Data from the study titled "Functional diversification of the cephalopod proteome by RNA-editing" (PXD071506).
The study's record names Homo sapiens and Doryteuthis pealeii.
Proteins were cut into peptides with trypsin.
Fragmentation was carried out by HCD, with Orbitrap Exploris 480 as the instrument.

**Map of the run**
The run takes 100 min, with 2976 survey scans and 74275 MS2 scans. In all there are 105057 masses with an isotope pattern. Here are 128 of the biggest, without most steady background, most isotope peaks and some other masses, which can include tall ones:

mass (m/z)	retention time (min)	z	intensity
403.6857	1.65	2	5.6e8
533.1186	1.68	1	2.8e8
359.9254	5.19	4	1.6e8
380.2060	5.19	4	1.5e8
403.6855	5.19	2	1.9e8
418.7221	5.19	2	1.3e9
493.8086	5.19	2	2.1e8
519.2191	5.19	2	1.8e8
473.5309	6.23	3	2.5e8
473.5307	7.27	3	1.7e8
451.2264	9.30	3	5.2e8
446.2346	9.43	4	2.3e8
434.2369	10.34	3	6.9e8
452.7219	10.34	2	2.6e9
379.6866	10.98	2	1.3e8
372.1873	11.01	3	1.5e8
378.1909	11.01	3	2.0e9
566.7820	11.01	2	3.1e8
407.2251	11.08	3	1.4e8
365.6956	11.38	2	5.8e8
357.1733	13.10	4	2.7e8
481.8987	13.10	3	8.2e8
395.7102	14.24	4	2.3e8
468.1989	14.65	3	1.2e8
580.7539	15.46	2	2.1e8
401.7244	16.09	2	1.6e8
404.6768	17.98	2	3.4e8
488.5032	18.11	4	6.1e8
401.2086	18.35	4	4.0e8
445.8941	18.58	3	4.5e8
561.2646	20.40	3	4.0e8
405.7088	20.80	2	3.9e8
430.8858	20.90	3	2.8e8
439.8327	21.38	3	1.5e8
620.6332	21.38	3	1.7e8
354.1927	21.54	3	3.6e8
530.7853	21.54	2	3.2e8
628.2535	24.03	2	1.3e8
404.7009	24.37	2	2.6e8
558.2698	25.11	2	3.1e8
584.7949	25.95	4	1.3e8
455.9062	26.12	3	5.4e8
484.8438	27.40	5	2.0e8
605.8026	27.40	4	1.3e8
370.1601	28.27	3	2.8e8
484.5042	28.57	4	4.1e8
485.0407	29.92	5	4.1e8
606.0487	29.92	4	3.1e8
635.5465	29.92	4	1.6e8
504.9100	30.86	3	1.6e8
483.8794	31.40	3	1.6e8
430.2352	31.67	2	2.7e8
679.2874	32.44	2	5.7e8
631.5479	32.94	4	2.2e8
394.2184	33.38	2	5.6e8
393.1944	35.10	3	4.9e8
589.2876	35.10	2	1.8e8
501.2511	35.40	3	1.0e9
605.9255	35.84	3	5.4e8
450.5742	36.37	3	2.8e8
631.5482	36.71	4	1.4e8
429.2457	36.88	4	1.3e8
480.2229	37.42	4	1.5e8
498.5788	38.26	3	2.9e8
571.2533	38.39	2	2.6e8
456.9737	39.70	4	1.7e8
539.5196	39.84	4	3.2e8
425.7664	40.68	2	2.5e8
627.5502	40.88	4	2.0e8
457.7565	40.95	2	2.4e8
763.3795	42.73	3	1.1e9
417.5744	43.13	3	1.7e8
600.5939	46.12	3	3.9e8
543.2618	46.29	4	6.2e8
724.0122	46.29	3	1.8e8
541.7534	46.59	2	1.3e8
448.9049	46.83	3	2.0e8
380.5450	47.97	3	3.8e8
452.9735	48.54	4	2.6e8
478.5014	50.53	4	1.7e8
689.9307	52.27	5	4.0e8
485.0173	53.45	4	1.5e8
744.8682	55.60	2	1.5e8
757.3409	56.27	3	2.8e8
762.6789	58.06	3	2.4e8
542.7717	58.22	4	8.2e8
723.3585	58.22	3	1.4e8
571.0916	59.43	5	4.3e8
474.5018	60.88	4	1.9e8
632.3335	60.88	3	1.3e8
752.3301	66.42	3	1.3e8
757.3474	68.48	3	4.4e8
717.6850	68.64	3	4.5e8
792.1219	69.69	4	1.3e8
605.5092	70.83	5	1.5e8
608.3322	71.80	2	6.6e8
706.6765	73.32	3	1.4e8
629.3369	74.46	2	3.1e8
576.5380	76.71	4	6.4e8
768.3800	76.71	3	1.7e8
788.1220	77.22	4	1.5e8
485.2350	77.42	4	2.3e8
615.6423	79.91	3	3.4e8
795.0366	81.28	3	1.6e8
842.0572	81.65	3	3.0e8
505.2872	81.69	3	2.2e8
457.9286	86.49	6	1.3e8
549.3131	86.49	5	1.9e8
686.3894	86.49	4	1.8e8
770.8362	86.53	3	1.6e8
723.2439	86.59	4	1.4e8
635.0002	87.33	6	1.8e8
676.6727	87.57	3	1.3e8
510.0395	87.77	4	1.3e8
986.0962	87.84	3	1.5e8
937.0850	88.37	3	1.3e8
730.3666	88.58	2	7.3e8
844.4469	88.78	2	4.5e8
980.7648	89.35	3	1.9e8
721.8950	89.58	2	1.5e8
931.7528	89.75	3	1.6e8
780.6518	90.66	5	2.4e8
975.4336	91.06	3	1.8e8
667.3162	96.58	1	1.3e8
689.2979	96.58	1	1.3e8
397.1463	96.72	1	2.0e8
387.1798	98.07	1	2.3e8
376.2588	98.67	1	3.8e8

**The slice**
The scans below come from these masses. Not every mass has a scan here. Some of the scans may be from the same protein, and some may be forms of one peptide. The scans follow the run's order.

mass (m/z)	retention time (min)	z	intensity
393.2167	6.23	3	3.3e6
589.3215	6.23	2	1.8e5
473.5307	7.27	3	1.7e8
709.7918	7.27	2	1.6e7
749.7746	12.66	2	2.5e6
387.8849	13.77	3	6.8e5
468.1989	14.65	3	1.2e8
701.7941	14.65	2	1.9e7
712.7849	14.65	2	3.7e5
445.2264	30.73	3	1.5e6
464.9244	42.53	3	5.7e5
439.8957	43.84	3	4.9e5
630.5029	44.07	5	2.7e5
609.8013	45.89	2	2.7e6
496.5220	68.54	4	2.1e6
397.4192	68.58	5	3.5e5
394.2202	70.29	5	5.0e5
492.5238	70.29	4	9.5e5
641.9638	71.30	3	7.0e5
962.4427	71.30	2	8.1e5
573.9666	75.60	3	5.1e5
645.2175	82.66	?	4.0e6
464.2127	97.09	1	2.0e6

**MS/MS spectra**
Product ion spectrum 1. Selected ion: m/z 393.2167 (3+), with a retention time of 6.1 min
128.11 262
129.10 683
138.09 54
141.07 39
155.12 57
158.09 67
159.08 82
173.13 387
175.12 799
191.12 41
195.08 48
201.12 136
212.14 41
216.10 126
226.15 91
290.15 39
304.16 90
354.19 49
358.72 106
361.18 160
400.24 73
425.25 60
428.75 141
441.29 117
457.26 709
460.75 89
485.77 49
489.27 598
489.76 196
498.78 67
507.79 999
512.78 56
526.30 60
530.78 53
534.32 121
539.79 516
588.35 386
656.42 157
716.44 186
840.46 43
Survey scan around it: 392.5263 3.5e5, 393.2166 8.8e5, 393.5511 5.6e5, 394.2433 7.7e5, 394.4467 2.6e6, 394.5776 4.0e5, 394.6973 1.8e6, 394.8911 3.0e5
Interpreted peaks: internal TG-H2O 141.07, y1-NH3 158.09, internal TG 159.08, a2 173.13, y1 175.12, b2 201.12, internal TGG 216.10, y2 290.15, y6^2+ 358.72, y3 361.18, y8-CH4SO^2+ 428.75, y8^2+ 460.75, y10-CH4SO^2+ 507.79, b6-CH4SO 526.30, y10-H2O^2+ 530.78, y10^2+ 539.79, y5 588.35, y6 716.44
Candidate: VTGGM[+15.9949]KVKADR
Posterior probability: 99%
Protein: Small ribosomal subunit protein uS11 (RPS14, P62263, Homo sapiens)

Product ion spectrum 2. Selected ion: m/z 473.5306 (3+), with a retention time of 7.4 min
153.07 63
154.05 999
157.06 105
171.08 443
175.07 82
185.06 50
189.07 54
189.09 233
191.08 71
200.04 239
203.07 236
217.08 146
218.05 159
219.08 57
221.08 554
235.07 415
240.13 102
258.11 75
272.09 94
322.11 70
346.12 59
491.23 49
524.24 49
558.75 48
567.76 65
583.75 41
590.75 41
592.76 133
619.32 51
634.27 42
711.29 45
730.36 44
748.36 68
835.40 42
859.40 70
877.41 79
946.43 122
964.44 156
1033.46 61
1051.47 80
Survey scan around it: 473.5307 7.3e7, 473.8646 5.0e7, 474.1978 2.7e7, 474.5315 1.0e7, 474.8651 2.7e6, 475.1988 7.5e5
Interpreted peaks: b2-CH4SO 171.08, y2-H2O 203.07, y2 221.08, b2 235.07, b3-CH4SO 258.11, b3 322.11, internal SEE 346.12, y11-H2O^2+ 583.75, b11-H2O^2+ 590.75, y11^2+ 592.76, b12-H2O^2+ 634.27, y7 711.29
Candidate: SM[+15.9949]SEEKKSMGSSD
Posterior probability: 90%
Protein: 60 kDa neurofilament protein (Q01240, Doryteuthis pealeii)

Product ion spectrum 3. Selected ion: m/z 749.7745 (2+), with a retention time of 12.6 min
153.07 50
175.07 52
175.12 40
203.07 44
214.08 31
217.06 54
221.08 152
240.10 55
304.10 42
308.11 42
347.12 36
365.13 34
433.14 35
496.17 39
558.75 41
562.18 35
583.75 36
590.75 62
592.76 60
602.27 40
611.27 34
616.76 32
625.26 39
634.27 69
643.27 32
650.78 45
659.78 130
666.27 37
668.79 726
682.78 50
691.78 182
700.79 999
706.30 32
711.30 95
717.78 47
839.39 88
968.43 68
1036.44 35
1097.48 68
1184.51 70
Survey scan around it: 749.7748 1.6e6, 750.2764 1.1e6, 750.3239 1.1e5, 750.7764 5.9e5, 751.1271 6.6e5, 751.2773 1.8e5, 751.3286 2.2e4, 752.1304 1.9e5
Relative to scan 2, this peptide measures about 79.96 Da heavier. Shared peaks include that scan's y2, y7 and y11^2+.
Interpreted peaks: internal SS 175.07, y2-H2O 203.07, b2-H3PO4 217.06, y2 221.08, b3-H3PO4 304.10, y3 308.11, y4-H2O 347.12, y4 365.13, b4-H3PO4 433.14, y5 496.17, b5-H3PO4 562.18, y11-H2O^2+ 583.75, b11-H3PO4^2+ 590.75, y11^2+ 592.76, b12-H3PO4^2+ 634.27, y12^2+ 666.27, parent-H3PO4^2+ 700.79, y7 711.30, parent-CH4SO^2+ 717.78, y8 839.39, y9 968.43, b9-H3PO4 1036.44, y10 1097.48, y11 1184.51
Candidate: S[+79.9663]M[+15.9949]SEEKKSMGSSD
Posterior probability: 99%
Protein: 60 kDa neurofilament protein (Q01240, Doryteuthis pealeii)

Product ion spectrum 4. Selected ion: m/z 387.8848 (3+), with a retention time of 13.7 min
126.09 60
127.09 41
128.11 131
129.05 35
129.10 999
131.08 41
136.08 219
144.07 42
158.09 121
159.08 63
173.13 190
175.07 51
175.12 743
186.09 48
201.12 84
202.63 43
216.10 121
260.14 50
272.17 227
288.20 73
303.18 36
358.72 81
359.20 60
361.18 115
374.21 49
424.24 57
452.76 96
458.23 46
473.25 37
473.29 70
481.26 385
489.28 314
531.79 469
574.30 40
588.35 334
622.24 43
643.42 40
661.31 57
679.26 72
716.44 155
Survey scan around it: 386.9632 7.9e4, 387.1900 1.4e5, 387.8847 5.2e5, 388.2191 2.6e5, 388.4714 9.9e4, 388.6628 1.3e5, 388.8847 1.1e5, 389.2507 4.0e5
Against scan 1, this peptide measures about 16.00 Da lighter. Shared peaks include that scan's b2, y1, y3, y5, y6 and y6^2+. Moved by the same mass, divided by the ion's charge: scan 1's y8^2+ to 452.76, y10^2+ to 531.79.
Interpreted peaks: internal TG-CO 131.08, y1-NH3 158.09, internal TG 159.08, a2 173.13, y1 175.12, b2 201.12, internal TGG 216.10, internal MK 260.14, y6^2+ 358.72, y3 361.18, y7^2+ 424.24, y8^2+ 452.76, y9^2+ 481.26, y4 489.28, y10^2+ 531.79, b6 574.30, y5 588.35, y6 716.44
Candidate: VTGGMKVKADR
Posterior probability: 99%
Protein: Small ribosomal subunit protein uS11 (RPS14, P62263, Homo sapiens)

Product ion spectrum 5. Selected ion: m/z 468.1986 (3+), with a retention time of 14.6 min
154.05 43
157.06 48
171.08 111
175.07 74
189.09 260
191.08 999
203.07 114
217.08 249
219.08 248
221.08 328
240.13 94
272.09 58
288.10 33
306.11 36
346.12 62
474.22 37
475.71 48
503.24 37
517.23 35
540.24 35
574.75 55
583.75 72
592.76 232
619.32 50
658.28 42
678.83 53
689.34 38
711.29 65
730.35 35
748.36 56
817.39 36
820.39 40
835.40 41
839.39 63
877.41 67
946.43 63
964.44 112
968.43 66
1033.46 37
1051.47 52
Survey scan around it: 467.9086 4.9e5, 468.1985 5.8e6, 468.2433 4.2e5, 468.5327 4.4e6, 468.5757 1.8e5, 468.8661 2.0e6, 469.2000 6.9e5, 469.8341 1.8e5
Against scan 2, this peptide measures about 16.00 Da lighter. Shared peaks include scan 2's y2, y7 and y11^2+. Shifted by that mass: scan 2's b2 to 219.08, b3 to 306.11.
Interpreted peaks: internal SS-H2O 157.06, internal SS 175.07, internal SE-CO 189.09, a2 191.08, y2-H2O 203.07, internal SE 217.08, b2 219.08, y2 221.08, b3-H2O 288.10, b3 306.11, internal SEE 346.12, internal SEEK 474.22, y9-H2O^2+ 475.71, y10-H2O^2+ 540.24, y11-H2O^2+ 583.75, y11^2+ 592.76, y12^2+ 658.28, y7 711.29, b7 820.39, y8 839.39, y9 968.43
Candidate: SMSEEKKSMGSSD
Posterior probability: 99%
Protein: 60 kDa neurofilament protein (Q01240, Doryteuthis pealeii)

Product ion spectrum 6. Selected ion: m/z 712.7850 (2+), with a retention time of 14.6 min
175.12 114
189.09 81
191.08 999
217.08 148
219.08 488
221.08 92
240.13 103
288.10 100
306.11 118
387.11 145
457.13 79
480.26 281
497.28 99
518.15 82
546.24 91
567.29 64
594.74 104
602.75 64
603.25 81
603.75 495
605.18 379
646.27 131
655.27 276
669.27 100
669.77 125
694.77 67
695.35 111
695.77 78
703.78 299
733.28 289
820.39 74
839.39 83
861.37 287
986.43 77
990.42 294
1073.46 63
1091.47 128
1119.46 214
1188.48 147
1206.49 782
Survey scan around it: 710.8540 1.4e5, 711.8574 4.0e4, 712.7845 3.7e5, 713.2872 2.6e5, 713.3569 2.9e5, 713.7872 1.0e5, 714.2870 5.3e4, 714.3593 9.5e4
Interpreted peaks: none made
Candidate: not identified

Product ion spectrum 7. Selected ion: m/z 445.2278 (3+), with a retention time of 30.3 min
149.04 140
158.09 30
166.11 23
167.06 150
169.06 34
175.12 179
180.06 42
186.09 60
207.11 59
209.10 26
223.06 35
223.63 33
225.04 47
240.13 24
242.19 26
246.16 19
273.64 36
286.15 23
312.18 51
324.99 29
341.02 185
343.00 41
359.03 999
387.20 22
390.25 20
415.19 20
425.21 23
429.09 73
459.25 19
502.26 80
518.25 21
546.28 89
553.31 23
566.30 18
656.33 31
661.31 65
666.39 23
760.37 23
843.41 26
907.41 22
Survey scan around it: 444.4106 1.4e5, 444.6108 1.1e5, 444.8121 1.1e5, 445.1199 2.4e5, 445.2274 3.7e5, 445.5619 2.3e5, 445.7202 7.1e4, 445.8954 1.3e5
Interpreted peaks: a2 158.09, b2-NH3 169.06, y1 175.12, b2 186.09, y4^2+ 273.64, y2 312.18, y3 459.25, y8^2+ 518.25, y4 546.28, y5 661.31, y6 760.37, y7-CH4SO 843.41, y7 907.41
Candidate: GQLKM[+15.9949]VDSFHR
Posterior probability: 99%
Protein: Liprin-alpha-3 (PPFIA3, O75145, Homo sapiens) (or a close relative)

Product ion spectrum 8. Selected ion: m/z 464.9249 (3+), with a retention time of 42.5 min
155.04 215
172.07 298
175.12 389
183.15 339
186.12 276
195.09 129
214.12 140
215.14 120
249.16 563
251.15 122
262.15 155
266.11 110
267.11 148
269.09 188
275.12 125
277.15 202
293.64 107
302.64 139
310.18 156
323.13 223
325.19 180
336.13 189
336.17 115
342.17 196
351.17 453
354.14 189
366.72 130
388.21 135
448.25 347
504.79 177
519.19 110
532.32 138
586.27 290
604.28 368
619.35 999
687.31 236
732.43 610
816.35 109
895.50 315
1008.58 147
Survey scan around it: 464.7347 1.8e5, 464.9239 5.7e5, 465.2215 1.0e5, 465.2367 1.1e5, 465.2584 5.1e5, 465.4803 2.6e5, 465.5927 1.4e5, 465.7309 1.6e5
Interpreted peaks: b2-NH3 155.04, b2 172.07, y1 175.12, internal NV-CO 186.12, internal NV 214.12, internal LY-CO 249.16, b3-NH3 269.09, internal LY 277.15, y5^2+ 310.18, y6^2+ 366.72, y7^2+ 448.25, y8^2+ 504.79, y4 532.32, y5 619.35, y6 732.43, y7 895.50, y8 1008.58
Candidate: GNNVLYISTQKR
Posterior probability: 99%
Protein: U6 snRNA-associated Sm-like protein LSm6 (LSM6, P62312, Homo sapiens)

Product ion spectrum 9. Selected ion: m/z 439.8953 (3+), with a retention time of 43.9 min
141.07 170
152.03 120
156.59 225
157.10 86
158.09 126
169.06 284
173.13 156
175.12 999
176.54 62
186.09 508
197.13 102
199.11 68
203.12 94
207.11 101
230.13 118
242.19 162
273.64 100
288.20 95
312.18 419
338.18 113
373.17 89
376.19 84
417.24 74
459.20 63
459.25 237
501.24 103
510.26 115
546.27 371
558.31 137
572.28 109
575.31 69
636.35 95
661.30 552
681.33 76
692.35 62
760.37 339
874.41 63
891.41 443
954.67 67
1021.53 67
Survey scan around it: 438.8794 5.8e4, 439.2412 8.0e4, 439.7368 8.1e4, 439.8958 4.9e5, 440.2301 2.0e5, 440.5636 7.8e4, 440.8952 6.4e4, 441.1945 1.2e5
Relative to scan 7, the neutral mass is about 16.00 Da lighter. Shared peaks include scan 7's b2, y1, y2, y3, y4, y4^2+, y5 and y6. Shifted by that mass, divided by the ion's charge: scan 7's y7 to 891.41, y8^2+ to 510.26.
Interpreted peaks: y2^2+ 156.59, a2 158.09, b2-NH3 169.06, y1 175.12, b2 186.09, y3^2+ 230.13, internal LK 242.19, y4^2+ 273.64, y2 312.18, y3 459.25, y8^2+ 510.26, y4 546.27, b5 558.31, b10^2+ 572.28, y5 661.30, y6 760.37, y7 891.41
Candidate: GQLKMVDSFHR
Posterior probability: 99%
Protein: Liprin-alpha-3 (PPFIA3, O75145, Homo sapiens) (or a close relative)

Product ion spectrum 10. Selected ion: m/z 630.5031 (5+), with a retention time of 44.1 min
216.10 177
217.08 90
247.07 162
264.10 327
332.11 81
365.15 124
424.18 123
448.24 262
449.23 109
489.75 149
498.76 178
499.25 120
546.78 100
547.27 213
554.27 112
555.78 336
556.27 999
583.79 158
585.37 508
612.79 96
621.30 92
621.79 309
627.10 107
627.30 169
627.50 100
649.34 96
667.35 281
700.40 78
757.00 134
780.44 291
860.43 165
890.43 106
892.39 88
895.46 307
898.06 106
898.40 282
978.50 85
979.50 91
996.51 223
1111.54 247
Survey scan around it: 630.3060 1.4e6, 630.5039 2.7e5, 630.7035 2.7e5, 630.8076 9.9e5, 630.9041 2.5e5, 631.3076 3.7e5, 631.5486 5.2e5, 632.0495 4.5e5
Interpreted peaks: y8^2+ 499.25, y5 585.37, parent-NH3^5+ 627.10, parent-NH3^5+ iso1 627.30, parent-NH3^5+ iso2 627.50, y6 700.40, y19^3+ 757.00, y7 860.43, y23^3+ 898.06, y23^3+ iso1 898.40
Candidate: KSIKPPNDPNKEEEEEEASHC[+57.0215]DPTLVR
Posterior probability: 60%
Protein: Anion exchange protein (A4K8Z4, Doryteuthis pealeii), if the peptide is right

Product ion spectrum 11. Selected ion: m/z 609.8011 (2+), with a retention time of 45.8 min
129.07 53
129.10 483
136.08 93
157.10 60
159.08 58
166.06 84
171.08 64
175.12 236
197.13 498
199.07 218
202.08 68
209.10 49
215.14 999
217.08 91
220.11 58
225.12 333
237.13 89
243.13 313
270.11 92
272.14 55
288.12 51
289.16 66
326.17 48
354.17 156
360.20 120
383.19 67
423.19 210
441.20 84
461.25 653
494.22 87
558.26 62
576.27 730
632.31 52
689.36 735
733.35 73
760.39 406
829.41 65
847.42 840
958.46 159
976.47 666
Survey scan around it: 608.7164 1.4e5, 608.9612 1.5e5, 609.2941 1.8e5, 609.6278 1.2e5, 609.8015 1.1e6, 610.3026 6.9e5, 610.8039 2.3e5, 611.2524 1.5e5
Interpreted peaks: none made
Candidate: no peptide assigned

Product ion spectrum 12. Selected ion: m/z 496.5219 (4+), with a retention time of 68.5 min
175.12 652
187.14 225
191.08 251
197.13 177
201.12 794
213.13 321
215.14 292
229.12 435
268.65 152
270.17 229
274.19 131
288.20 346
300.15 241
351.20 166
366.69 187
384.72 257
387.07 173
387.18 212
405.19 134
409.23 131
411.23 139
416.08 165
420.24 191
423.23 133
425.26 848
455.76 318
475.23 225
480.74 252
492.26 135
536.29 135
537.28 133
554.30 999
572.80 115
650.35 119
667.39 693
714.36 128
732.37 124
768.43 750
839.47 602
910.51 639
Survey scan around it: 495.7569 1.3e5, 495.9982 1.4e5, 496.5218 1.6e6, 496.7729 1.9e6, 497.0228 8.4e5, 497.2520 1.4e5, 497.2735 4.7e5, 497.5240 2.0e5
Interpreted peaks: y1 175.12, internal TL-CO 187.14, a2 191.08, internal TL-H2O 197.13, internal ID-CO 201.12, y3^2+ 213.13, internal TL 215.14, internal ID 229.12, y4-H2O^2+ 268.65, y2 288.20, internal DIA 300.15, b7^2+ 366.69, y6^2+ 384.72, y7-H2O^2+ 411.23, y7^2+ 420.24, b8^2+ 423.23, y3 425.26, y8^2+ 455.76, b5 475.23, b9^2+ 480.74, parent-NH3^4+ 492.26, y4-H2O 536.29, b10^2+ 537.28, y4 554.30, b11^2+ 572.80, y5-NH3 650.35, y5 667.39, b7-H2O 714.36, b7 732.37, y6 768.43, y7 839.47, y8 910.51
Candidate: M[+15.9949]AKGAKEIDIAATLEHLR
Posterior probability: 99%
Protein: Receptor-type tyrosine-protein phosphatase N2 (PTPRN2, Q92932, Homo sapiens)

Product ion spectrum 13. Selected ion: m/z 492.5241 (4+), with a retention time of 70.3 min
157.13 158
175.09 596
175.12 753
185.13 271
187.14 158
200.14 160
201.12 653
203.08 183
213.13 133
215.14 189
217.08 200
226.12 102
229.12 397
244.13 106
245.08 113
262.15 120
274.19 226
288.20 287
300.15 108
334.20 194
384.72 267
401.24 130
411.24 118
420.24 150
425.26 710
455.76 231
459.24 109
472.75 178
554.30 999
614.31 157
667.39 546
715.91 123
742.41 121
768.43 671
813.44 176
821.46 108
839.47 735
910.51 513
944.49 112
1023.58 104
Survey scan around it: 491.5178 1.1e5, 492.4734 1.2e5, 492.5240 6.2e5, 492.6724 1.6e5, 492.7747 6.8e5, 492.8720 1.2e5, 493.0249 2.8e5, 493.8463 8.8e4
Against scan 12, this peptide measures about 15.99 Da lighter. The peaks in common include that scan's y4, y5, y6, y6^2+, y7, y7^2+, y8 and y8^2+. Moved by the same mass, divided by the ion's charge: scan 12's b5 to 459.24, b9^2+ to 472.75.
Interpreted peaks: internal IA-CO 157.13, a2 175.09, y1 175.12, internal IA 185.13, internal TL-CO 187.14, internal AK 200.14, internal ID-CO 201.12, b2 203.08, y3^2+ 213.13, internal TL 215.14, internal AAT-H2O 226.12, internal ID 229.12, internal AAT 244.13, y2 288.20, internal DIA 300.15, y5^2+ 334.20, y6^2+ 384.72, y7-H2O^2+ 411.24, y7^2+ 420.24, y3 425.26, y8^2+ 455.76, b5 459.24, b9^2+ 472.75, y4 554.30, y5 667.39, y6 768.43, y7-H2O 821.46, y7 839.47, y8 910.51, b9 944.49, y9 1023.58
Candidate: MAKGAKEIDIAATLEHLR
Posterior probability: 99%
Protein: Receptor-type tyrosine-protein phosphatase N2 (PTPRN2, Q92932, Homo sapiens)

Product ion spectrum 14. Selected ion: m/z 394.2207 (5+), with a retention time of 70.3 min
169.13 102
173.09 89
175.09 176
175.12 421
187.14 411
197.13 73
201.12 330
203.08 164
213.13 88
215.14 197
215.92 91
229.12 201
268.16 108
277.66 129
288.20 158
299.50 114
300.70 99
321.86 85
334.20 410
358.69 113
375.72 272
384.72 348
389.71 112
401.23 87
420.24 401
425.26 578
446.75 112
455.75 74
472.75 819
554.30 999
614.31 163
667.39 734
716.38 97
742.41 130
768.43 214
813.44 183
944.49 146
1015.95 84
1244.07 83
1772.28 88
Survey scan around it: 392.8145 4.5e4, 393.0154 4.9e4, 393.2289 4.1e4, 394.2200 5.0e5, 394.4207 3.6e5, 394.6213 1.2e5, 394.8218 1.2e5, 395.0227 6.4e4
Same neutral mass as scan 13, at another charge and at about the same time. Shared peaks include scan 13's y3^2+, y4, y5, y5^2+, y6, y6^2+, y7^2+ and y8^2+.
Interpreted peaks: internal AT 173.09, a2 175.09, y1 175.12, internal TL-CO 187.14, internal TL-H2O 197.13, internal ID-CO 201.12, b2 203.08, y3^2+ 213.13, internal TL 215.14, internal ID 229.12, y4^2+ 277.66, y2 288.20, y5^2+ 334.20, b7^2+ 358.69, y6-H2O^2+ 375.72, y6^2+ 384.72, y7^2+ 420.24, y3 425.26, y8-H2O^2+ 446.75, y8^2+ 455.75, b9^2+ 472.75, y4 554.30, y5 667.39, y6 768.43, b9 944.49
Candidate: MAKGAKEIDIAATLEHLR
Posterior probability: 99%
Protein: Receptor-type tyrosine-protein phosphatase N2 (PTPRN2, Q92932, Homo sapiens)

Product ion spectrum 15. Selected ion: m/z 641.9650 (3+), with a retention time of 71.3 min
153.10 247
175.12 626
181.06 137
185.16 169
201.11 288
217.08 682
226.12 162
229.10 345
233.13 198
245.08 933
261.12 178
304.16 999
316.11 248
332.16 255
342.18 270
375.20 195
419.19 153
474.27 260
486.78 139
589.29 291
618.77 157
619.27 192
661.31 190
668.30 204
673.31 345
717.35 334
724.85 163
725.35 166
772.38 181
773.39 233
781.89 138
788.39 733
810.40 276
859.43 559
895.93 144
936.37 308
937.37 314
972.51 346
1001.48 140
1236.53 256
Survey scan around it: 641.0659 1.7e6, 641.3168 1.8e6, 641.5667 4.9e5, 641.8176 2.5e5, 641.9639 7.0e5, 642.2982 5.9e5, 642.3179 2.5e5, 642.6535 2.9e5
Interpreted peaks: y1 175.12, a2 217.08, internal PY-CO 233.13, b2 245.08, internal PY 261.12, y2 304.16, internal PYA 332.16, y3 375.20, y4 474.27, y5 589.29, y6 717.35, y7 788.39, y8 859.43, y9 972.51
Candidate: DESSPYAAMLAAQDVAQ[+0.9840]R
Posterior probability: 99%
Protein: Small ribosomal subunit protein uS11 (RPS14, P62263, Homo sapiens)

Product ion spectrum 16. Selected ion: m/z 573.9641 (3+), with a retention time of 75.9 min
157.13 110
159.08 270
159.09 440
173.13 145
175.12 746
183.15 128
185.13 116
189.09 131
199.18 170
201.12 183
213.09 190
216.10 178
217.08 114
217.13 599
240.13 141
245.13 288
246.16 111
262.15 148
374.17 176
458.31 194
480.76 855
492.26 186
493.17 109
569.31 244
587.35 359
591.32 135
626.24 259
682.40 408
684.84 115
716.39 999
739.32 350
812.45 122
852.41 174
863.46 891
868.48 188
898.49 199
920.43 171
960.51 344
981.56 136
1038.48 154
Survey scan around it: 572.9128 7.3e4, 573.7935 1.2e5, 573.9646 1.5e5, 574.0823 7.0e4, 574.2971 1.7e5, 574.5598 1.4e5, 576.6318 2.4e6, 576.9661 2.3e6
Interpreted peaks: W immonium 159.09, y1 175.12, y2 246.16, b5 569.31, y5 626.24, b6 682.40, y6 739.32, y7 852.41, b7 868.48, b8 981.56, y8 1038.48
Candidate: RVNQAIWLLC[+119.0041]TGAR
Posterior probability: 85%
Protein: Small ribosomal subunit protein uS7 (RPS5, P46782, Homo sapiens)

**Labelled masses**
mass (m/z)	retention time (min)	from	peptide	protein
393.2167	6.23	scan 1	VTGGM[+15.9949]KVKADR	RPS14
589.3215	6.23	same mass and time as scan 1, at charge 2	VTGGM[+15.9949]KVKADR	RPS14
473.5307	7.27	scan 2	SM[+15.9949]SEEKKSMGSSD	60 kDa neurofilament protein (Q01240)
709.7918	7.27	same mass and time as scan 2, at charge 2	SM[+15.9949]SEEKKSMGSSD	60 kDa neurofilament protein (Q01240)
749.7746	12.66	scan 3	S[+79.9663]M[+15.9949]SEEKKSMGSSD	60 kDa neurofilament protein (Q01240)
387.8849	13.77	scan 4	VTGGMKVKADR	RPS14
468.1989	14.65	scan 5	SMSEEKKSMGSSD	60 kDa neurofilament protein (Q01240)
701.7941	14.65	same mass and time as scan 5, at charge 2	SMSEEKKSMGSSD	60 kDa neurofilament protein (Q01240)
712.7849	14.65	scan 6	no label	-
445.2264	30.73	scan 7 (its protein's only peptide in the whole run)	GQLKM[+15.9949]VDSFHR	PPFIA3 (or a close relative) (rests on one peptide)
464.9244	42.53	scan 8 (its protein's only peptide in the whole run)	GNNVLYISTQKR	LSM6 (rests on one peptide)
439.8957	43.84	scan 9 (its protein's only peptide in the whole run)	GQLKMVDSFHR	PPFIA3 (or a close relative) (rests on one peptide)
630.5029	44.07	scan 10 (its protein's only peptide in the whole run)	KSIKPPNDPNKEEEEEEASHC[+57.0215]DPTLVR (uncertain)	Anion exchange protein (A4K8Z4), if the peptide is right (rests on one peptide)
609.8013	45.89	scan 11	no label	-
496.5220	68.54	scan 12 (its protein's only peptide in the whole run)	M[+15.9949]AKGAKEIDIAATLEHLR	PTPRN2 (rests on one peptide)
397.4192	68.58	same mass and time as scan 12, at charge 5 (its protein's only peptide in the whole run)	M[+15.9949]AKGAKEIDIAATLEHLR	PTPRN2 (rests on one peptide)
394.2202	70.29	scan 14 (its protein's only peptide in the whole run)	MAKGAKEIDIAATLEHLR	PTPRN2 (rests on one peptide)
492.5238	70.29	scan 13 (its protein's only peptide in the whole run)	MAKGAKEIDIAATLEHLR	PTPRN2 (rests on one peptide)
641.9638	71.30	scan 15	DESSPYAAMLAAQDVAQ[+0.9840]R	RPS14
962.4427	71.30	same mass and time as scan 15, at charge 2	DESSPYAAMLAAQDVAQ[+0.9840]R	RPS14
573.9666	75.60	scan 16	RVNQAIWLLC[+119.0041]TGAR	RPS5
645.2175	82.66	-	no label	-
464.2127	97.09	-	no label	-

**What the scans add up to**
- Scans 1, 4 and 15: 2 peptides of Small ribosomal subunit protein uS11 (RPS14, P62263, Homo sapiens). These scans cover residues 56-84 of its 151 residues.